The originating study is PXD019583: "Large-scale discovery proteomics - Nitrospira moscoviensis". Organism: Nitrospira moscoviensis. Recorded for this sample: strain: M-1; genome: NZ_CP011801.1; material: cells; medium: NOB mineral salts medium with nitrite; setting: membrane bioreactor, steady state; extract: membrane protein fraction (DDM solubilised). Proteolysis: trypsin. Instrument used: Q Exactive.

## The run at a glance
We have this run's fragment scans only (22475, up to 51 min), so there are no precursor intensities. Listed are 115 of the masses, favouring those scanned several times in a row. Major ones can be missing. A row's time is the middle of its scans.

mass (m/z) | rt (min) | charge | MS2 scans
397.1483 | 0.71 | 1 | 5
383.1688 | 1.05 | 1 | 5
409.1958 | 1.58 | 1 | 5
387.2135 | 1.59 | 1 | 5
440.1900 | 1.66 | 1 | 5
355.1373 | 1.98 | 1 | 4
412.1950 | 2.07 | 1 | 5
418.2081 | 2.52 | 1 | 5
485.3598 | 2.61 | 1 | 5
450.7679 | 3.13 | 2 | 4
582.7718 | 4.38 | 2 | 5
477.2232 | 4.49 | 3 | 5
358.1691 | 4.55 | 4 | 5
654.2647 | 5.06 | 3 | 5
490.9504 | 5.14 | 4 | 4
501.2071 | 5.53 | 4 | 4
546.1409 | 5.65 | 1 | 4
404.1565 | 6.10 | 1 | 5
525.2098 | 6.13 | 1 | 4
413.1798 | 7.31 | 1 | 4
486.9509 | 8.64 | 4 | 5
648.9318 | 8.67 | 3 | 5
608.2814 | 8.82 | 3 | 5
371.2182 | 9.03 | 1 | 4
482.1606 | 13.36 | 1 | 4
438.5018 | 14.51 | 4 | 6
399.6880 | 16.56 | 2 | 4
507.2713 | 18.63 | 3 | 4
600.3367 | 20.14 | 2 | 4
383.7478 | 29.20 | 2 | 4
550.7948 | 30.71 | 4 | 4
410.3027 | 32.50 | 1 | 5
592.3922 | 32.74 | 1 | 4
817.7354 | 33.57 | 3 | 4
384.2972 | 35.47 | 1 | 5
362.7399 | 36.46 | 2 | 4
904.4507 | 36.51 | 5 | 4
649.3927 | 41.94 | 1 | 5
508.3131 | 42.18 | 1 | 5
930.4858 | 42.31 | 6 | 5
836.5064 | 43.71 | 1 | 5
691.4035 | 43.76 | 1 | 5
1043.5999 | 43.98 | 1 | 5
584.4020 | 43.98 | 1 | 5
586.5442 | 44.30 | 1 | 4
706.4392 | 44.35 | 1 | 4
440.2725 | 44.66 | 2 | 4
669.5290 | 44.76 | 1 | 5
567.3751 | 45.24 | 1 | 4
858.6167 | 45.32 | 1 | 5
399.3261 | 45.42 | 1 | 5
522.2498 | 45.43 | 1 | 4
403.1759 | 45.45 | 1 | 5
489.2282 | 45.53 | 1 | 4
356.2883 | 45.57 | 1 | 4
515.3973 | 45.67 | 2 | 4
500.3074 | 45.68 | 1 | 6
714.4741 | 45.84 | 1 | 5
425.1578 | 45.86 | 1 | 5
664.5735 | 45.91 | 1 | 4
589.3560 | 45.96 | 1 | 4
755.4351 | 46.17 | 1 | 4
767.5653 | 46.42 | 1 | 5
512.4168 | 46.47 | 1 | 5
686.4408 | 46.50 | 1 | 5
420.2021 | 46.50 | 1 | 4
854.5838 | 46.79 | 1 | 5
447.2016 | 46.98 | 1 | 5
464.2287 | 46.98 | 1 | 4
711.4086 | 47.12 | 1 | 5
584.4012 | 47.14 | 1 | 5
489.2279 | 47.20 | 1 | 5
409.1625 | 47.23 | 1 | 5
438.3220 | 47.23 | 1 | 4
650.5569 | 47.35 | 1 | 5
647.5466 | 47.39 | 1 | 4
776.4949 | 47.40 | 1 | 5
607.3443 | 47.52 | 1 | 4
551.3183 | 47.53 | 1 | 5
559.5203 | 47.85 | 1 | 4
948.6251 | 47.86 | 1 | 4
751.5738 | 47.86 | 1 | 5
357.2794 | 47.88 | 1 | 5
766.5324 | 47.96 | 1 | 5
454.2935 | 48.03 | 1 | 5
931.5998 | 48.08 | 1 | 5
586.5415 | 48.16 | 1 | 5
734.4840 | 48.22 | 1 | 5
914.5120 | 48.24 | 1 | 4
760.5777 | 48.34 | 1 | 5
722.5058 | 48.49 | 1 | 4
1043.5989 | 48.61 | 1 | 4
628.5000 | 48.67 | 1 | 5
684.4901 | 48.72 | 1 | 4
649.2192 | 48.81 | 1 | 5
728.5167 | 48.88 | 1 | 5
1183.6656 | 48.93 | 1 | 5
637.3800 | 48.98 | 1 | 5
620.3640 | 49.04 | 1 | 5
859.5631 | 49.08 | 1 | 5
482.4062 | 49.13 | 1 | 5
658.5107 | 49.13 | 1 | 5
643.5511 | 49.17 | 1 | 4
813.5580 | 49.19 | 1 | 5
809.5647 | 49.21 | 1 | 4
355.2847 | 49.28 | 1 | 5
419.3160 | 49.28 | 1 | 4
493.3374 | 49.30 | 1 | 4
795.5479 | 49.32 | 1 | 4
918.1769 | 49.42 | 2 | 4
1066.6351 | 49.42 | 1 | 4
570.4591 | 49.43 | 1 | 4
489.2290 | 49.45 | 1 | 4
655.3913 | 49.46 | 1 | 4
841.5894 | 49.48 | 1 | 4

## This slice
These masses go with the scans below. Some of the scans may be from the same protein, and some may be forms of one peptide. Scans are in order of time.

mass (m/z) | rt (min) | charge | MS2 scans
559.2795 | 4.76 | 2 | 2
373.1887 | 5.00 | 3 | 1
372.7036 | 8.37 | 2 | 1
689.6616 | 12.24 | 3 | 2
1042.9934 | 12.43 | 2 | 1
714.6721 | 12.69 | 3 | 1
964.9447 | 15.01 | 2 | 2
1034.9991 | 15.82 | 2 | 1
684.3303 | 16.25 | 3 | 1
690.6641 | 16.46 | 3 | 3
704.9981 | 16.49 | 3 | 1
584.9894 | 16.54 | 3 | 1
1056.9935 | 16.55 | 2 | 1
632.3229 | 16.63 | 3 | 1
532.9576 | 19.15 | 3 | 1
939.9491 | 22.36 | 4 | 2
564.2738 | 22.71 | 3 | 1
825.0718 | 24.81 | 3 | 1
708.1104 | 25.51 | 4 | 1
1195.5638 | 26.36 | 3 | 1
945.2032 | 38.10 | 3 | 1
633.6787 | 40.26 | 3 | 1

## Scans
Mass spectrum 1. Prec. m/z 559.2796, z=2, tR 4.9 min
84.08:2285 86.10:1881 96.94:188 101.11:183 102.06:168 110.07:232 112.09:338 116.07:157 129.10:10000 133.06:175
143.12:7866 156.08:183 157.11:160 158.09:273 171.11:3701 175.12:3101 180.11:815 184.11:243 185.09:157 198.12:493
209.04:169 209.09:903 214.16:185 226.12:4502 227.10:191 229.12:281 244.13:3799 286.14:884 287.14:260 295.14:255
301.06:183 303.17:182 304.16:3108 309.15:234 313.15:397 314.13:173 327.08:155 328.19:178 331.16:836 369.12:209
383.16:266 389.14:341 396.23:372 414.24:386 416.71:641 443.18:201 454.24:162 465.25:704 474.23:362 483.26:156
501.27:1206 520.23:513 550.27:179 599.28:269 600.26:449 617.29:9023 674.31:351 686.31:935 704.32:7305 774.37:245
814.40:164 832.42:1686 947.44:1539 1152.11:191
Fragment ions: {"y1": 175.12, "y2": 304.16, "y4": 520.23, "y5": 617.29, "y5^2+": 309.15, "y6": 704.32, "y7": 832.42, "y7^2+": 416.71, "y8": 947.44, "y8^2+": 474.23, "b2": 171.11, "b3": 286.14, "b4": 414.24, "b5": 501.27, "b8": 814.40, "y1-H2O": 157.11, "y1-NH3": 158.09, "y2-NH3": 287.14, "y5-H2O": 599.28, "y5-NH3": 600.26, "y6-H2O": 686.31, "b4-H2O": 396.23, "b5-H2O": 483.26, "a2": 143.12, "precursor-H2O^2+": 550.27, "int. SP": 185.09, "int. LD": 229.12, "int. DK": 244.13, "int. DKS-H2O": 313.15, "int. PSE": 314.13, "int. DKS": 331.16, "int. PSEE": 443.18, "imm K-NH3": 84.08, "imm L/I": 86.10, "imm K": 101.11, "imm E": 102.06, "imm R-NH3": 112.09}
Sequence: GLDKSPSEER (0.99)
From: Peptidoglycan-associated protein (pal, A0A0K2GHI3)

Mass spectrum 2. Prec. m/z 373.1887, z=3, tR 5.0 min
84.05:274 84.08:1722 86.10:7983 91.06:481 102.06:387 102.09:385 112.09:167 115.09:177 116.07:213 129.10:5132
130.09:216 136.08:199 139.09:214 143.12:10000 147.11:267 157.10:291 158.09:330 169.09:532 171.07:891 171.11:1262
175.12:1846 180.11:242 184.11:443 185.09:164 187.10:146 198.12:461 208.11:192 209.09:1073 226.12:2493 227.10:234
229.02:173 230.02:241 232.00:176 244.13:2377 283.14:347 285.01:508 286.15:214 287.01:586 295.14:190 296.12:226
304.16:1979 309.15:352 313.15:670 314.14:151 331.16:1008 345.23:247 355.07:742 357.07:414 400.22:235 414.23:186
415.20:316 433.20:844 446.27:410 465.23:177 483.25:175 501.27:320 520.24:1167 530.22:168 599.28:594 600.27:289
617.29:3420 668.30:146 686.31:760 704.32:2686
The same neutral mass as scan 1, in a different charge state and at about the same time. The peaks in common include scan 1's b4, b5, y1, y2, y4, y5, y5^2+ and y6.
Fragment ions: {"y1": 175.12, "y2": 304.16, "y3": 433.20, "y4": 520.24, "y5": 617.29, "y5^2+": 309.15, "y6": 704.32, "b2": 171.11, "b4": 414.23, "b5": 501.27, "y1-NH3": 158.09, "y2-H2O": 286.15, "y3-H2O": 415.20, "y5-H2O": 599.28, "y5-NH3": 600.27, "y6-H2O": 686.31, "y8-H2O^2+": 465.23, "b5-H2O": 483.25, "a2": 143.12, "int. SP-CO": 157.10, "int. SP": 185.09, "int. DK": 244.13, "int. PSE-H2O": 296.12, "int. DKS-H2O": 313.15, "int. PSE": 314.14, "int. DKS": 331.16, "int. KSPS": 400.22, "imm E-H2O": 84.05, "imm K-NH3": 84.08, "imm L/I": 86.10, "imm E": 102.06, "imm R-NH3": 112.09}
Sequence: GLDKSPSEER (0.99)
From: Peptidoglycan-associated protein (pal, A0A0K2GHI3)

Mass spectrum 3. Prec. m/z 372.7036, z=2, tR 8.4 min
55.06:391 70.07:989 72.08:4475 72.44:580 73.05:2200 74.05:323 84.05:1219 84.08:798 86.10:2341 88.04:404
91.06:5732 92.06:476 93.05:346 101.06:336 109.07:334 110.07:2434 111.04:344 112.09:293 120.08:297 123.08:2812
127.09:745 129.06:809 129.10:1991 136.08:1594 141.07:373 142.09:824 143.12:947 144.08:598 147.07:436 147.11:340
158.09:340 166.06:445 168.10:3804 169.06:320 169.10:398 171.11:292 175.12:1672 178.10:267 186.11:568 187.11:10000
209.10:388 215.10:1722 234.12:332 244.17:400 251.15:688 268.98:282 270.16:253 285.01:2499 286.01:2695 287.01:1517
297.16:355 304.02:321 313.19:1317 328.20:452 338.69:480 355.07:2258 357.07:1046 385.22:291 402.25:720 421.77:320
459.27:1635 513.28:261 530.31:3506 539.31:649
Fragment ions: {"y1": 175.12, "y4": 402.25, "y5": 459.27, "y6": 530.31, "b2": 215.10, "y1-NH3": 158.09, "y3-NH3": 328.20, "y4-NH3": 385.22, "y6-NH3": 513.28, "a1": 88.04, "a2": 187.11, "imm V": 72.08, "imm L/I": 86.10, "imm R-NH3": 112.09}
Sequence: DVAGGGLR (0.98)
From: Peptidoglycan-associated protein (pal, A0A0K2GHI3)

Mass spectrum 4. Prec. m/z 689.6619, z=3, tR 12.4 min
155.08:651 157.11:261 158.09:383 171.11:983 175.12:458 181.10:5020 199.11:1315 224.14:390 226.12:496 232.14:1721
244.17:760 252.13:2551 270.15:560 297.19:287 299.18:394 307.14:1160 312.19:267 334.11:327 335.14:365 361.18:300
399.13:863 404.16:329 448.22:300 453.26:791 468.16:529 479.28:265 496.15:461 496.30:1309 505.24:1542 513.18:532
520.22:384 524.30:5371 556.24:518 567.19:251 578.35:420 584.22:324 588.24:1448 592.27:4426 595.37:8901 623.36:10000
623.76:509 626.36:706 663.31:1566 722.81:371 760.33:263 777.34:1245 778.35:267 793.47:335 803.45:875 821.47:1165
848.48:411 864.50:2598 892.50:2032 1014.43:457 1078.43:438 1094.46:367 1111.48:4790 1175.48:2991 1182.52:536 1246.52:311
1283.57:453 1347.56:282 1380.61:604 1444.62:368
Fragment ions: {"y1": 175.12, "y2": 232.14, "y3": 361.18, "y3^2+": 181.10, "y4": 448.22, "y5": 505.24, "y6": 592.27, "y7": 663.31, "y11": 1078.43, "y12": 1175.48, "y12^2+": 588.24, "y13": 1246.52, "y13^2+": 623.76, "y14": 1347.56, "y15": 1444.62, "y15^2+": 722.81, "b3": 299.18, "b5": 453.26, "b6": 524.30, "b7": 623.36, "b7^2+": 312.19, "b9": 821.47, "b10": 892.50, "y1-H2O": 157.11, "y1-NH3": 158.09, "y8-NH3": 760.33, "y11-CH4SO": 1014.43, "y12-CH4SO": 1111.48, "y12-CH4SO^2+": 556.24, "y13-CH4SO": 1182.52, "y14-CH4SO": 1283.57, "y15-CH4SO": 1380.61, "b9-H2O": 803.45, "a6": 496.30, "a7": 595.37, "a9": 793.47, "a10": 864.50, "int. PG": 155.08, "int. AV": 171.11, "int. PT": 199.11, "int. APG": 226.12, "int. PTA-H2O": 252.13, "int. PTA": 270.15, "int. PD[-18.0106]GM[+15.9949]": 399.13, "int. PD[-18.0106]GM[+15.9949]N": 513.18, "int. PD[-18.0106]GM[+15.9949]NA": 584.22}
Sequence: RAAPGAVPTAPD[-18.0106]GM[+15.9949]NASGSEGR (0.85)
From: Peptidoglycan-associated protein (pal, A0A0K2GHI3)

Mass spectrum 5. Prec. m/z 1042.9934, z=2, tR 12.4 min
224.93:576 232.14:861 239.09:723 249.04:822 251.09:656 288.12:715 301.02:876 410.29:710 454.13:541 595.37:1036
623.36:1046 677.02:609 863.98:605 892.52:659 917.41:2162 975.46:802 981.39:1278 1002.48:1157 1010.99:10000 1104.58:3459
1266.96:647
Relative to scan 4, the neutral mass is about 18.01 Da heavier. The peaks in common include that scan's b7, b10 and y2.
Fragment ions: {"y2": 232.14, "y10": 981.39, "b7": 623.36, "b10": 892.52, "b12": 1104.58, "y10-CH4SO": 917.41, "precursor-CH4SO^2+": 1010.99}
Sequence: RAAPGAVPTAPDGM[+15.9949]NASGSEGR (0.60)
From: Peptidoglycan-associated protein (pal, A0A0K2GHI3), if the peptide is right

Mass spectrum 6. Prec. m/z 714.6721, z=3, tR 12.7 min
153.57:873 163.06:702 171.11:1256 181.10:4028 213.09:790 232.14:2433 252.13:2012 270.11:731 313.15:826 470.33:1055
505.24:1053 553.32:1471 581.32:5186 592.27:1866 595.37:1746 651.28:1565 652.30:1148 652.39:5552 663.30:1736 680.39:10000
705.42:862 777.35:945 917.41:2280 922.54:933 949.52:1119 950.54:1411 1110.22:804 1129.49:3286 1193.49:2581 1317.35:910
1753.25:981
Fragment ions: {"y2": 232.14, "y3^2+": 181.10, "y5": 505.24, "y6": 592.27, "y7": 663.30, "y8": 777.35, "y12": 1193.49, "b6": 581.32, "b7": 680.39, "b10": 949.52, "y10-CH4SO": 917.41, "y12-CH4SO": 1129.49, "a6": 553.32, "a7": 652.39, "int. AV": 171.11, "int. PD": 213.09, "int. PDG": 270.11}
Sequence: [+57.0215]-RAAPGAVPTAPDGM[+15.9949]NASGSEGR (0.35)
From: Peptidoglycan-associated protein (pal, A0A0K2GHI3), if the peptide is right

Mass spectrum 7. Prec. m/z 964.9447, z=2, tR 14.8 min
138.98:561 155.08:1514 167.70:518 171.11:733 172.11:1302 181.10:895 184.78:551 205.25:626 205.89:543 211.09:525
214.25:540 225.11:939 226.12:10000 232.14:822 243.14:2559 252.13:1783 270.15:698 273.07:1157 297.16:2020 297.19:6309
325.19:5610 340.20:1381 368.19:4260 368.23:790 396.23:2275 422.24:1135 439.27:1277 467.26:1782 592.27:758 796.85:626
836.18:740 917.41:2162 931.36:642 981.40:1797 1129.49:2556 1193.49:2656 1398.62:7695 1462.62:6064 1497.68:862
Fragment ions: {"y2": 232.14, "y6": 592.27, "y10": 981.40, "y12": 1193.49, "y15": 1462.62, "b4": 297.16, "b5": 368.19, "b6": 467.26, "y10-CH4SO": 917.41, "y12-CH4SO": 1129.49, "y15-CH4SO": 1398.62, "a5": 340.20, "a6": 439.27, "int. APG": 226.12, "int. PTA-H2O": 252.13, "int. PTA": 270.15, "int. PGAV": 325.19, "int. PGAVP": 422.24}
Sequence: AAPGAVPTAPDGM[+15.9949]NASGSEGR (0.90)
From: Peptidoglycan-associated protein (pal, A0A0K2GHI3)

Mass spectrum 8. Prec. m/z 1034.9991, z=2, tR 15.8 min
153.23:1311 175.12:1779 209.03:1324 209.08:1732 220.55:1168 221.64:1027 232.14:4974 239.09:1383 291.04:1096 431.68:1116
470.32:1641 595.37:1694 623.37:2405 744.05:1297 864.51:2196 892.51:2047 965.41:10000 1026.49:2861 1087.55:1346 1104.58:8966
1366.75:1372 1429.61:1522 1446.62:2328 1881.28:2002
Against scan 4, the neutral mass is about 2.02 Da heavier. Shared peaks include scan 4's b7, b10, y1 and y2. Shifted by that mass: that scan's y15 to 1446.62.
Fragment ions: {"y1": 175.12, "y2": 232.14, "y10": 965.41, "y15": 1446.62, "b7": 623.37, "b10": 892.51, "b12": 1104.58, "y15-NH3": 1429.61, "b12-NH3": 1087.55, "a10": 864.51, "precursor-NH3^2+": 1026.49}
Sequence: RAAPGAVPTAPDGMNASGSEGR (0.60)
From: Peptidoglycan-associated protein (pal, A0A0K2GHI3), if the peptide is right

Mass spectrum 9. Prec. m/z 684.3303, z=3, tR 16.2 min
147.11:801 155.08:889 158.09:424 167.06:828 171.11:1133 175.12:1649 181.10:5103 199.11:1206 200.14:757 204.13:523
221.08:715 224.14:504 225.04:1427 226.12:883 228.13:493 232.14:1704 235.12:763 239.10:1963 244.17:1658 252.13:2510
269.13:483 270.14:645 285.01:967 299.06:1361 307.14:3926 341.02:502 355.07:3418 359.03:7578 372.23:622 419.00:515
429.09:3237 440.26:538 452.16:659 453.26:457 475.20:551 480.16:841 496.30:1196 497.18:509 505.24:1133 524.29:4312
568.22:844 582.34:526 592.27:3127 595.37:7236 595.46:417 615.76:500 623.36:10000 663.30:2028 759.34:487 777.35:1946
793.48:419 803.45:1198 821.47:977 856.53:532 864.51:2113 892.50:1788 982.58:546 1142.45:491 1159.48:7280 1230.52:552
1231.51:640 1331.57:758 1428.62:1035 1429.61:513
Compared with scan 4, this peptide measures about 15.99 Da lighter. The peaks in common include scan 4's b9, b10, y1, y2, y3^2+, y5, y6 and y7. Shifted by that mass, divided by the ion's charge: that scan's y12 to 1159.48, y13 to 1230.52, y13^2+ to 615.76, y14 to 1331.57, y15 to 1428.62.
Fragment ions: {"y1": 175.12, "y2": 232.14, "y3^2+": 181.10, "y5": 505.24, "y6": 592.27, "y7": 663.30, "y8": 777.35, "y12": 1159.48, "y13": 1230.52, "y13^2+": 615.76, "y14": 1331.57, "y15": 1428.62, "b5": 453.26, "b6": 524.29, "b7": 623.36, "b9": 821.47, "b10": 892.50, "y1-NH3": 158.09, "y8-H2O": 759.34, "y12-NH3": 1142.45, "b9-H2O": 803.45, "a6": 496.30, "a7": 595.37, "a10": 864.51, "int. PG": 155.08, "int. AV": 171.11, "int. PT": 199.11, "int. APG": 226.12, "int. GAV": 228.13, "int. PTA-H2O": 252.13, "int. PTA": 270.14, "int. PD[-18.0106]GMN": 497.18, "int. PD[-18.0106]GMNA": 568.22}
Sequence: RAAPGAVPTAPD[-18.0106]GMNASGSEGR (0.80)
From: Peptidoglycan-associated protein (pal, A0A0K2GHI3), if the peptide is right

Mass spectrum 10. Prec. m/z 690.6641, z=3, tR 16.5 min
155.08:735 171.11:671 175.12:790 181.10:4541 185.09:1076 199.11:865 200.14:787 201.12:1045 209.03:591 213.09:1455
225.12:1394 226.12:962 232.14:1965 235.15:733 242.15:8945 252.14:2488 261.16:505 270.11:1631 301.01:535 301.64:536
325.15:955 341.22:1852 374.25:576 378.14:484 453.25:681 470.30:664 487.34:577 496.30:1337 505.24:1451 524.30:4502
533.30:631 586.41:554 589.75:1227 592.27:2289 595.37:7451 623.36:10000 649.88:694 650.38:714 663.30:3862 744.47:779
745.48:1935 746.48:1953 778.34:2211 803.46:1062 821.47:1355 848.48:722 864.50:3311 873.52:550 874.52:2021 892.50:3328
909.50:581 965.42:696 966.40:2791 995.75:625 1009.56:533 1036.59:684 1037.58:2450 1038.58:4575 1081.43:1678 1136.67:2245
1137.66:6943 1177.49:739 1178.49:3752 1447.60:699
Against scan 4, the neutral mass is about 3.01 Da heavier. Recurring here: scan 4's b9, b10, y1, y2, y3^2+, y5, y6 and y7. Shifted by that mass, divided by the ion's charge: that scan's y11 to 1081.43, y12 to 1178.49, y12^2+ to 589.75, y15 to 1447.60.
Fragment ions: {"y1": 175.12, "y2": 232.14, "y3^2+": 181.10, "y5": 505.24, "y6": 592.27, "y7": 663.30, "y8": 778.34, "y10": 966.40, "y11": 1081.43, "y12": 1178.49, "y12^2+": 589.75, "y15": 1447.60, "b5": 453.25, "b6": 524.30, "b7": 623.36, "b9": 821.47, "b10": 892.50, "b9-H2O": 803.46, "a6": 496.30, "a7": 595.37, "a10": 864.50, "int. APG": 226.12, "int. PDG": 270.11}
Sequence: RAAPGAVPTAPDGMN[+0.9840]ASGSEGR (0.99)
From: Peptidoglycan-associated protein (pal, A0A0K2GHI3)

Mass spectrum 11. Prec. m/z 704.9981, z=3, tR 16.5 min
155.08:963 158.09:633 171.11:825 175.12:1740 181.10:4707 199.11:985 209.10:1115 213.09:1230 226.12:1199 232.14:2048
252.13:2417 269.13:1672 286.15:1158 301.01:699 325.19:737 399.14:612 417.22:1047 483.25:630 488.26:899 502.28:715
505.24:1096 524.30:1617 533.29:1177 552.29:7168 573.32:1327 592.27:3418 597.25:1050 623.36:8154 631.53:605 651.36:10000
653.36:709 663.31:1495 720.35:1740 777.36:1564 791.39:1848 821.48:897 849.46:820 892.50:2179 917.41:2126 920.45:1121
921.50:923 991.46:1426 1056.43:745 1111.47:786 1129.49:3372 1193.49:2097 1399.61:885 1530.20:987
Relative to scan 4, this peptide measures about 46.01 Da heavier. Recurring here: scan 4's y1, y2, y3^2+, y5, y6 and y7.
Fragment ions: {"y1": 175.12, "y2": 232.14, "y3^2+": 181.10, "y5": 505.24, "y6": 592.27, "y7": 663.31, "y8": 777.36, "y12": 1193.49, "y12^2+": 597.25, "b6": 552.29, "b7": 651.36, "b9": 849.46, "y1-NH3": 158.09, "y10-CH4SO": 917.41, "y12-CH4SO": 1129.49, "a6": 524.30, "a7": 623.36, "int. PG": 155.08, "int. AV": 171.11, "int. PT": 199.11, "int. PD": 213.09, "int. APG": 226.12, "int. PGAV": 325.19}
Sequence: [+27.9949]-RAAPGAVPTAPDGM[+15.9949]NASGSEGR (0.80)
From: Peptidoglycan-associated protein (pal, A0A0K2GHI3), if the peptide is right

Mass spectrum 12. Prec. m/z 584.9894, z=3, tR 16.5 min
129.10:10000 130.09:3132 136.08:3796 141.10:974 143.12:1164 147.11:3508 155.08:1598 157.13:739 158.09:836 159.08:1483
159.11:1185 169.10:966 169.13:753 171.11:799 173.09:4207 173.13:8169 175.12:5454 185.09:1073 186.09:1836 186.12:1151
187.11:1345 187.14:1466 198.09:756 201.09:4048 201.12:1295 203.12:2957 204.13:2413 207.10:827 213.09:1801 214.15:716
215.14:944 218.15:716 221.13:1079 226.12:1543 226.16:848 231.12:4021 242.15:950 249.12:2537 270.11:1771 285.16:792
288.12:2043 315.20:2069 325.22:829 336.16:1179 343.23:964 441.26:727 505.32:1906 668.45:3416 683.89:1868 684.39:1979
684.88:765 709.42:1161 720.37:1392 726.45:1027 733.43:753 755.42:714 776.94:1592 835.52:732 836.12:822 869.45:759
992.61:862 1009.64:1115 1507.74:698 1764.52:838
Fragment ions: {"y1": 175.12, "y9": 1009.64, "y9^2+": 505.32, "y12^2+": 683.89, "y13^2+": 733.43, "y14^2+": 776.94, "b2": 201.09, "b3": 288.12, "y1-NH3": 158.09, "y9-NH3": 992.61, "b3-H2O": 270.11, "a2": 173.09, "int. LAG": 242.15, "imm Y": 136.08, "y12^2+ 13C": 684.39}
Sequence: AESVGYHPQVILAGRR (0.90)
From: UDP-glucose/GDP-mannose dehydrogenase family protein (NITMOv2_3370, A0A0K2GGL3)

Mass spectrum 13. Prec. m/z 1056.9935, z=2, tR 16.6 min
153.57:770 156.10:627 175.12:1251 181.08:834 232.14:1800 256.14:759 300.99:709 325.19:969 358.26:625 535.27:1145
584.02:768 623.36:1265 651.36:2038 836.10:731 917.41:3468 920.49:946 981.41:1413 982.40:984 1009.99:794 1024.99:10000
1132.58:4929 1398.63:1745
Fragment ions: {"y1": 175.12, "y2": 232.14, "y10": 981.41, "b2": 256.14, "b7": 651.36, "b10": 920.49, "b12": 1132.58, "y10-CH4SO": 917.41, "y15-CH4SO": 1398.63, "b6-NH3": 535.27, "a7": 623.36, "precursor-CH4SO^2+": 1024.99, "int. PGAV": 325.19}
Sequence: [+27.9949]-RAAPGAVPTAPDGM[+15.9949]NASGSEGR (0.35)
From: Peptidoglycan-associated protein (pal, A0A0K2GHI3), if the peptide is right

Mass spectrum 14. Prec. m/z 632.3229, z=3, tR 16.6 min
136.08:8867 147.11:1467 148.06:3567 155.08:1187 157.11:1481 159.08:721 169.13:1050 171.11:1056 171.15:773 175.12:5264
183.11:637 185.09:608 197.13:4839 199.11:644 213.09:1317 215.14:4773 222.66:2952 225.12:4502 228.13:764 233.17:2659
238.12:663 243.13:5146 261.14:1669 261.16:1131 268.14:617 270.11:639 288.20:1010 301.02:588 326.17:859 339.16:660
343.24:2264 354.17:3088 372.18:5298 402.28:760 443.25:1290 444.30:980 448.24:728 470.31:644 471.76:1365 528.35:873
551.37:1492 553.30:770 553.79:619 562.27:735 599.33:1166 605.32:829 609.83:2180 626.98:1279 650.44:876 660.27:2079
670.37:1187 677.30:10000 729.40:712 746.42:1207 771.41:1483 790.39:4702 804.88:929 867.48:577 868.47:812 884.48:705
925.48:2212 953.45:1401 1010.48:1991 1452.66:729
Fragment ions: {"y1": 175.12, "y2": 288.20, "y3": 444.30, "y3^2+": 222.66, "y8^2+": 443.25, "y9^2+": 471.76, "y10^2+": 553.30, "y11^2+": 609.83, "b3": 448.24, "b4": 562.27, "b5": 677.30, "b5^2+": 339.16, "b6": 790.39, "b7": 953.45, "b8": 1010.48, "y1-H2O": 157.11, "y5-NH3": 599.33, "y6-NH3": 670.37, "y7-NH3": 771.41, "y8-H2O": 867.48, "y8-NH3": 868.47, "y9-NH3": 925.48, "b2-NH3": 268.14, "b5-NH3": 660.27, "int. GP": 155.08, "int. PT-CO": 171.11, "int. PT": 199.11, "imm Y": 136.08}
Sequence: RQYNDLYGPTAGDRIR (0.99)
From: Urease subunit alpha (ureC, A0A0K2G9Q9)
Likely interfering peptide: RIPALVQGDTVQTDKVR (3+, m/z 632.69): y3 402.28, b5 551.37, b6 650.44, y6 746.42

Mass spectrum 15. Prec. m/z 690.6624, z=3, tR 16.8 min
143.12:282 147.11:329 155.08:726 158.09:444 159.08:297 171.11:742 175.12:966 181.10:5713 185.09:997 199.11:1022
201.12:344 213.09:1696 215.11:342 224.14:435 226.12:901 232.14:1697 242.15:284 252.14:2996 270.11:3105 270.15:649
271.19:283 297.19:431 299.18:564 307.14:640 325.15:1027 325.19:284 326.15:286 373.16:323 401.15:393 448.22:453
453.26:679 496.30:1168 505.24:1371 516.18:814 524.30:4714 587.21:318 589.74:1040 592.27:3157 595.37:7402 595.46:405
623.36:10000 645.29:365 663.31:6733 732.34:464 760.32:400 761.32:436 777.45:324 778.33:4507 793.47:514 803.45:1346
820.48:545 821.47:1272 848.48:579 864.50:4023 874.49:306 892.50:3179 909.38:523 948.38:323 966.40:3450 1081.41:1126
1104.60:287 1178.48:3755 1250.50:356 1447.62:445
Same precursor as scan 10 and at about the same time. Recurring here: that scan's y6, y7, y8, y10, y11, y12, y12^2+ and y15.
Fragment ions: {"y1": 175.12, "y2": 232.14, "y3^2+": 181.10, "y4": 448.22, "y5": 505.24, "y6": 592.27, "y7": 663.31, "y8": 778.33, "y9": 909.38, "y10": 966.40, "y11": 1081.41, "y12": 1178.48, "y12^2+": 589.74, "y15": 1447.62, "b3": 299.18, "b5": 453.26, "b6": 524.30, "b7": 623.36, "b9": 821.47, "b10": 892.50, "y1-NH3": 158.09, "y2-NH3": 215.11, "y7-H2O": 645.29, "y8-H2O": 760.32, "y10-H2O": 948.38, "b9-H2O": 803.45, "b10-H2O": 874.49, "a3": 271.19, "a6": 496.30, "a7": 595.37, "a9": 793.47, "a10": 864.50, "int. AV-CO": 143.12, "int. PG": 155.08, "int. AS": 159.08, "int. AV": 171.11, "int. PD-CO": 185.09, "int. PT": 199.11, "int. PD": 213.09, "int. APG": 226.12, "int. PTA-H2O": 252.14, "int. PDG": 270.11, "int. PTA": 270.15, "int. PGAV": 325.19, "int. PDGM": 401.15, "int. PDGMN[+0.9840]": 516.18}
Sequence: RAAPGAVPTAPDGMN[+0.9840]ASGSEGR (0.99)
From: Peptidoglycan-associated protein (pal, A0A0K2GHI3)

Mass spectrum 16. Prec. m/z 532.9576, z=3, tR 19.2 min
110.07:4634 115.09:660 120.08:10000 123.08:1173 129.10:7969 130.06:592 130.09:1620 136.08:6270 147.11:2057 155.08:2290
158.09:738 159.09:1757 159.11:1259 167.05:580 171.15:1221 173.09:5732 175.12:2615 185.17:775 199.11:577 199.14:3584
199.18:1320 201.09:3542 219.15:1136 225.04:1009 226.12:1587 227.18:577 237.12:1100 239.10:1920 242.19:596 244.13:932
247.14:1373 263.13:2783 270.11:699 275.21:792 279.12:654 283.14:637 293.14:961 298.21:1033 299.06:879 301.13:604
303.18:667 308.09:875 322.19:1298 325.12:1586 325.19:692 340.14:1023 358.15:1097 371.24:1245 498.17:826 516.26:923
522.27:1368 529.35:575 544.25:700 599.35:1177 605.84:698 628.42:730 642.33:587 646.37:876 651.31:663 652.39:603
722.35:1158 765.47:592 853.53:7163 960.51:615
Compared with scan 12, this peptide measures about 156.10 Da lighter. The peaks in common include scan 12's b2 and y1. Shifted by that mass, divided by the ion's charge: that scan's y9 to 853.53 (y8 here), y12^2+ to 605.84 (y11^2+ here).
Fragment ions: {"y1": 175.12, "y3": 303.18, "y5": 529.35, "y6": 628.42, "y8": 853.53, "y11^2+": 605.84, "b2": 201.09, "y1-NH3": 158.09, "b3-H2O": 270.11, "a2": 173.09, "int. SVG-H2O": 226.12, "int. SVG": 244.13, "int. ILA": 298.21, "int. PQV": 325.19, "int. GYH": 358.15, "imm H": 110.07, "imm Y": 136.08}
Sequence: AESVGYHPQVILAGR (0.99)
From: UDP-glucose/GDP-mannose dehydrogenase family protein (NITMOv2_3370, A0A0K2GGL3)
Likely interfering peptide: VYRVQTEAEAEFR (3+, m/z 533.27): y2 322.19, y4 522.27, b5 646.37, y5 651.31, y6 722.35

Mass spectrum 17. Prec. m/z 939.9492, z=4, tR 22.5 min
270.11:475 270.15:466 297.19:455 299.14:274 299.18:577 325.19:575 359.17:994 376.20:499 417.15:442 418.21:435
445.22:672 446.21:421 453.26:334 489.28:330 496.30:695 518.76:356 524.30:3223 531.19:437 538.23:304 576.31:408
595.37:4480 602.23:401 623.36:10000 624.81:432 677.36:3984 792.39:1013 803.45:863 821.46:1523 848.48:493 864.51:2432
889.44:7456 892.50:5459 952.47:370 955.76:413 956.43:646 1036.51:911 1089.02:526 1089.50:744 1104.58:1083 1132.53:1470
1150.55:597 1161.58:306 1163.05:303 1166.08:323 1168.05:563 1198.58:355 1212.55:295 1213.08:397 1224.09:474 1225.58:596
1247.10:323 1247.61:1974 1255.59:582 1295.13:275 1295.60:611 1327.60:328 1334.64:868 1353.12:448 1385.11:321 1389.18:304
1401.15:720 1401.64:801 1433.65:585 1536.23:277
Against scan 4, this peptide measures about 1689.80 Da heavier. The peaks in common include scan 4's b3, b5, b6, b7, b9 and b10.
Fragment ions: {"y3": 376.20, "y4": 489.28, "y5": 576.31, "y6": 677.36, "y7": 792.39, "y8": 889.44, "y8^2+": 445.22, "y9": 1036.51, "y9^2+": 518.76, "y10": 1150.55, "y11": 1247.61, "y12": 1334.64, "y18^2+": 952.47, "y21^2+": 1089.02, "y22^2+": 1132.53, "y23^2+": 1168.05, "y28^3+": 955.76, "b3": 299.18, "b5": 453.26, "b6": 524.30, "b7": 623.36, "b9": 821.46, "b10": 892.50, "b12": 1104.58, "b27^2+": 1255.59, "y3-NH3": 359.17, "b9-H2O": 803.45, "b23-H2O^2+": 1089.50, "b28-H2O^2+": 1295.13, "b28-NH3^2+": 1295.60, "a6": 496.30, "a7": 595.37, "a10": 864.51, "int. PDG": 270.11, "int. PTA": 270.15, "int. SPN": 299.14, "int. PGAV": 325.19, "int. PDGM[+15.9949]": 417.15, "int. SPNF": 446.21, "int. PDGM[+15.9949]N": 531.19, "int. PDGM[+15.9949]NA": 602.23}
Sequence: RAAPGAVPTAPDGM[+15.9949]NASGSEGREAGVSPNFPDTSLSNR (0.99)
From: Peptidoglycan-associated protein (pal, A0A0K2GHI3)

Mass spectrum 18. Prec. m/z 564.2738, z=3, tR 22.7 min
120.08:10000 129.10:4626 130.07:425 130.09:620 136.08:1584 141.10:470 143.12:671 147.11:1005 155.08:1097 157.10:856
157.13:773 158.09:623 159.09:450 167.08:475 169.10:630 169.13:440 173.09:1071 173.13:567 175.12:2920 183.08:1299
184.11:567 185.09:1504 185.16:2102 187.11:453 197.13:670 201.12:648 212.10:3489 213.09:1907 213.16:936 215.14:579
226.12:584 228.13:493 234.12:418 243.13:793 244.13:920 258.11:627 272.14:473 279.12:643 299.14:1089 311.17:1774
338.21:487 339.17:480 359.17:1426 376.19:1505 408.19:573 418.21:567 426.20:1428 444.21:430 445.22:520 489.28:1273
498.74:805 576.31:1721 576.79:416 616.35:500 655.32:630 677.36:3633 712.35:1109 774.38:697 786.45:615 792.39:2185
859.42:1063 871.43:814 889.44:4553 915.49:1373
Relative to scan 17, the neutral mass is about 2065.97 Da lighter. Recurring here: that scan's y3, y4, y5, y6, y7, y8 and y8^2+.
Fragment ions: {"y1": 175.12, "y3": 376.19, "y4": 489.28, "y5": 576.31, "y6": 677.36, "y7": 792.39, "y8": 889.44, "y8^2+": 445.22, "b3": 258.11, "b5": 444.21, "y1-NH3": 158.09, "y2-NH3": 272.14, "y3-NH3": 359.17, "y7-H2O": 774.38, "y8-H2O": 871.43, "b2-H2O": 183.08, "b4-H2O": 339.17, "b5-H2O": 426.20, "a2": 173.09, "int. GV-CO": 129.10, "int. GV": 157.10, "int. SP-H2O": 167.08, "int. VS-H2O": 169.10, "int. SL-CO": 173.13, "int. PN-CO": 184.11, "int. SP": 185.09, "int. VS": 187.11, "int. SL": 201.12, "int. PN": 212.10, "int. PD": 213.09, "int. GVS-H2O": 226.12, "int. AGV": 228.13, "int. GVS": 244.13, "int. SPN": 299.14, "imm F": 120.08}
Sequence: EAGVSPNFPDTSLSNR (0.99)
From: Peptidoglycan-associated protein (pal, A0A0K2GHI3)

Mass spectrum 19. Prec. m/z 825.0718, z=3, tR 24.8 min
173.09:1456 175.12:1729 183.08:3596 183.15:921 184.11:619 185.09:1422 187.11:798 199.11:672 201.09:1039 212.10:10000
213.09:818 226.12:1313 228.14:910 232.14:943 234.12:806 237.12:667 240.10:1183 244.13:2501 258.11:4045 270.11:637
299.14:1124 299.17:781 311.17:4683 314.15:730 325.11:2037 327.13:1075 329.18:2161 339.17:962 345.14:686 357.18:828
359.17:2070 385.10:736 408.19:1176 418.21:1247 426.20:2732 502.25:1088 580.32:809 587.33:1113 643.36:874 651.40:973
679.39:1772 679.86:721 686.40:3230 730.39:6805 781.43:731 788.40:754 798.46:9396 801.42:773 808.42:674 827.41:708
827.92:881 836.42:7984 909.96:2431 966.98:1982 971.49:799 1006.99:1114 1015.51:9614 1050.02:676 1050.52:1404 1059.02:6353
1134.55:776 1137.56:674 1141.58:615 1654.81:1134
Fragment ions: none
Sequence: unidentified

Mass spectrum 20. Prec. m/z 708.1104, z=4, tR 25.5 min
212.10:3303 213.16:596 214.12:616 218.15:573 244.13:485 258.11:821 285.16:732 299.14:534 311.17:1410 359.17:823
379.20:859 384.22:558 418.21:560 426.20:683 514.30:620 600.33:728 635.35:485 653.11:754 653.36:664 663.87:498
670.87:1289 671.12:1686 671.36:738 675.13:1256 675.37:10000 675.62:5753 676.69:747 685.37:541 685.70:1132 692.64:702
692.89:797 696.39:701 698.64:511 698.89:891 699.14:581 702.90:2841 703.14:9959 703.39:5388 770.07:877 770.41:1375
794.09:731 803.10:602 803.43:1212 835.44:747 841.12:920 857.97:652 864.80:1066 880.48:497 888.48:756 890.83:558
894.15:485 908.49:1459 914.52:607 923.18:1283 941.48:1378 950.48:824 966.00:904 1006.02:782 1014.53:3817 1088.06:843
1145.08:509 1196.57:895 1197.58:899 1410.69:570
Fragment ions: {"y17^2+": 857.97, "y18^2+": 908.49, "y19^2+": 966.00, "y20^2+": 1014.53, "y20^3+": 676.69, "y21^2+": 1088.06, "y22^2+": 1145.08, "b3": 258.11, "y2-H2O": 244.13, "y20-NH3^2+": 1006.02, "b5-H2O": 426.20}
Sequence: EAGVSPNFPDTSLSNRDVAGGGLRGLDK (0.90)
From: Peptidoglycan-associated protein (pal, A0A0K2GHI3)

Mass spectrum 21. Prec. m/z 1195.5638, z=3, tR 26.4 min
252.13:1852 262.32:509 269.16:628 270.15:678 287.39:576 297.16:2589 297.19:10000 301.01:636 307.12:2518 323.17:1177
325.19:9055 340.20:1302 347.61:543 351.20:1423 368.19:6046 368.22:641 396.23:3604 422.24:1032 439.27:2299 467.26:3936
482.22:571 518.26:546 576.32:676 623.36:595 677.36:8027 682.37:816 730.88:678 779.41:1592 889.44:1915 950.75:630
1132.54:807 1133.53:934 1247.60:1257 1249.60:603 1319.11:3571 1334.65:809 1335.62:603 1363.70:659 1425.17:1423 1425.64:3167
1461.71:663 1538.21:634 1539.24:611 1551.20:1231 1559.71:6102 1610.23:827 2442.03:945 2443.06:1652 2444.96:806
Against scan 18, the neutral mass is about 1893.87 Da heavier. Shared peaks include that scan's y5, y6 and y8.
Fragment ions: {"y5": 576.32, "y6": 677.36, "y8": 889.44, "y11": 1247.60, "y12": 1334.65, "y22^2+": 1132.54, "y26^2+": 1319.11, "y28^2+": 1425.17, "y31^2+": 1559.71, "b4": 297.16, "b5": 368.19, "b6": 467.26, "y10-NH3": 1133.53, "y31-NH3^2+": 1551.20, "a4": 269.16, "a5": 340.20, "a6": 439.27, "int. PTA-H2O": 252.13, "int. PTA": 270.15, "int. PGAV": 325.19, "int. PGAVP": 422.24}
Sequence: AAPGAVPTAPDGMNASGSEGREAGVSPNFPDTSLSNR (0.90)
From: Peptidoglycan-associated protein (pal, A0A0K2GHI3)

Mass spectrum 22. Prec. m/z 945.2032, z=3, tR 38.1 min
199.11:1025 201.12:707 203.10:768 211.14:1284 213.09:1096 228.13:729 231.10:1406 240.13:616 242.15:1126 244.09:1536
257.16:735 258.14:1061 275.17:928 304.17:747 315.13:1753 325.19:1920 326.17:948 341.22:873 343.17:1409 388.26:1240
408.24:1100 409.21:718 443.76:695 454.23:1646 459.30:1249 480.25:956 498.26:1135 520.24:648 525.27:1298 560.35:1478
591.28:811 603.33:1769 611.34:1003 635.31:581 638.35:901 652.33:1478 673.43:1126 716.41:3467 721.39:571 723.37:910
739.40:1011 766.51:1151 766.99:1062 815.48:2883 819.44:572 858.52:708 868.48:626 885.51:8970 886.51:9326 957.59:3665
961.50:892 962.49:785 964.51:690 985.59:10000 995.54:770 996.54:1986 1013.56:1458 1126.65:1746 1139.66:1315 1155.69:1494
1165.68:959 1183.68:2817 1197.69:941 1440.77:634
Fragment ions: {"y2": 275.17, "y3": 388.26, "y4": 459.30, "y5": 560.35, "y6": 673.43, "y8": 885.51, "y9": 1013.56, "y10": 1126.65, "y11": 1197.69, "y13": 1440.77, "b3": 343.17, "b5": 603.33, "b6": 716.41, "b7": 815.48, "b7^2+": 408.24, "b8": 886.51, "b8^2+": 443.76, "b9": 985.59, "b11": 1183.68, "y2-H2O": 257.16, "y2-NH3": 258.14, "y8-NH3": 868.48, "y9-H2O": 995.54, "y9-NH3": 996.54, "b11-H2O": 1165.68, "a8": 858.52, "a9": 957.59, "a11": 1155.69, "int. PT": 199.11, "int. PI": 211.14, "int. PD": 213.09, "int. IN": 228.13, "int. LQ": 242.15, "int. NE": 244.09, "int. NEA": 315.13, "int. PIN": 325.19, "int. PDL": 326.17, "int. PINE": 454.23, "int. PDLTA": 498.26, "int. PINEA": 525.27, "int. PDLTAL": 611.34, "int. PINEAL": 638.35, "int. PTPINE": 652.33}
Sequence: RADFIIVAVPTPINEALQPDLTALQK (0.99)
From: UDP-glucose/GDP-mannose dehydrogenase family protein (NITMOv2_3370, A0A0K2GGL3)

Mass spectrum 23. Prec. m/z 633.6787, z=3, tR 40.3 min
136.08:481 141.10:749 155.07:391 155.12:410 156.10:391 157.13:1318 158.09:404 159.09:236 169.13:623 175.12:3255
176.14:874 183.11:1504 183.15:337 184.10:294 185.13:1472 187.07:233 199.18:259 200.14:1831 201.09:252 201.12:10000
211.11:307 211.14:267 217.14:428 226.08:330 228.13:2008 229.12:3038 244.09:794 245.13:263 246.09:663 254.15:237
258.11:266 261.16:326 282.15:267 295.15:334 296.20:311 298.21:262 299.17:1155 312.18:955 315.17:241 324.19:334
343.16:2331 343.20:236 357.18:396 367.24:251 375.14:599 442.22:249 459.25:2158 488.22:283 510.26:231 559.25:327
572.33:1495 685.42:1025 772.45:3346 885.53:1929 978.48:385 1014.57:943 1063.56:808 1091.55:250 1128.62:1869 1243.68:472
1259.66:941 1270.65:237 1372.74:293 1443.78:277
Fragment ions: {"y1": 175.12, "y2": 312.18, "y3": 459.25, "y4": 572.33, "y5": 685.42, "y6": 772.45, "y7": 885.53, "y8": 1014.57, "y9": 1128.62, "y10": 1259.66, "y11": 1372.74, "y12": 1443.78, "b2": 229.12, "b3": 343.16, "y1-NH3": 158.09, "y2-NH3": 295.15, "y3-NH3": 442.22, "b2-H2O": 211.11, "b5-NH3": 510.26, "a2": 201.12, "a3": 315.17, "int. IA-CO": 157.13, "int. IA": 185.13, "int. LN-CO": 200.14, "int. LM-CO": 217.14, "int. NE-H2O": 226.08, "int. LN": 228.13, "int. NE": 244.09, "int. LM": 245.13, "int. MN": 246.09, "int. IAL": 298.21, "int. NIA": 299.17, "int. NEL": 357.18, "int. MNE": 375.14, "int. LMNE": 488.22}
Sequence: DLNIALMNELSLIFHR (0.99)
From: UDP-glucose/GDP-mannose dehydrogenase family protein (NITMOv2_3370, A0A0K2GGL3)

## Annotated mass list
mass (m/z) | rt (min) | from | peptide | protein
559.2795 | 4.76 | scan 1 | GLDKSPSEER | pal
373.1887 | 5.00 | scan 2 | GLDKSPSEER | pal
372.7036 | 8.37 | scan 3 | DVAGGGLR | pal
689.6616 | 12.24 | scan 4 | RAAPGAVPTAPD[-18.0106]GM[+15.9949]NASGSEGR | pal
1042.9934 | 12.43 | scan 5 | RAAPGAVPTAPDGM[+15.9949]NASGSEGR (uncertain) | pal, if the peptide is right
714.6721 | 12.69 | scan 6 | [+57.0215]-RAAPGAVPTAPDGM[+15.9949]NASGSEGR (only a guess) | pal, if the peptide is right
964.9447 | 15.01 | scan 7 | AAPGAVPTAPDGM[+15.9949]NASGSEGR | pal
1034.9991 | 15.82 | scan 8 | RAAPGAVPTAPDGMNASGSEGR (uncertain) | pal, if the peptide is right
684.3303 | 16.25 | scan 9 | RAAPGAVPTAPD[-18.0106]GMNASGSEGR (uncertain) | pal, if the peptide is right
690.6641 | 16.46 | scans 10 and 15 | RAAPGAVPTAPDGMN[+0.9840]ASGSEGR | pal
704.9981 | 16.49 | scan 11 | [+27.9949]-RAAPGAVPTAPDGM[+15.9949]NASGSEGR (uncertain) | pal, if the peptide is right
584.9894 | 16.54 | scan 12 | AESVGYHPQVILAGRR | UDP-glucose/GDP-mannose dehydrogenase family protein (A0A0K2GGL3)
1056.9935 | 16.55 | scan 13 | [+27.9949]-RAAPGAVPTAPDGM[+15.9949]NASGSEGR (only a guess) | pal, if the peptide is right
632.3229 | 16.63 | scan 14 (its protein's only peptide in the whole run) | RQYNDLYGPTAGDRIR | ureC (rests on one peptide)
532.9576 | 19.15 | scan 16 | AESVGYHPQVILAGR | UDP-glucose/GDP-mannose dehydrogenase family protein (A0A0K2GGL3)
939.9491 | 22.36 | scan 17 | RAAPGAVPTAPDGM[+15.9949]NASGSEGREAGVSPNFPDTSLSNR | pal
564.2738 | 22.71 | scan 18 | EAGVSPNFPDTSLSNR | pal
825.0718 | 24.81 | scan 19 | not assigned | -
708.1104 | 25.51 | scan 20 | EAGVSPNFPDTSLSNRDVAGGGLRGLDK | pal
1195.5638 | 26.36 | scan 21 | AAPGAVPTAPDGMNASGSEGREAGVSPNFPDTSLSNR | pal
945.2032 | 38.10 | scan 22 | RADFIIVAVPTPINEALQPDLTALQK | UDP-glucose/GDP-mannose dehydrogenase family protein (A0A0K2GGL3)
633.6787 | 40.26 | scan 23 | DLNIALMNELSLIFHR | UDP-glucose/GDP-mannose dehydrogenase family protein (A0A0K2GGL3)

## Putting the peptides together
- Scans 1, 2, 3, 4, 7, 10, 15, 17, 18, 20 and 21: 8 peptides of Peptidoglycan-associated protein (pal, A0A0K2GHI3). These scans cover residues 45-100 of its 246 residues. Scans 5, 6, 8, 9, 11 and 13 may belong here too.
- Scans 12, 16, 22 and 23: 4 peptides of UDP-glucose/GDP-mannose dehydrogenase family protein (NITMOv2_3370, A0A0K2GGL3). These scans cover residues 75-100, 215-230 and 272-287 of its 431 residues.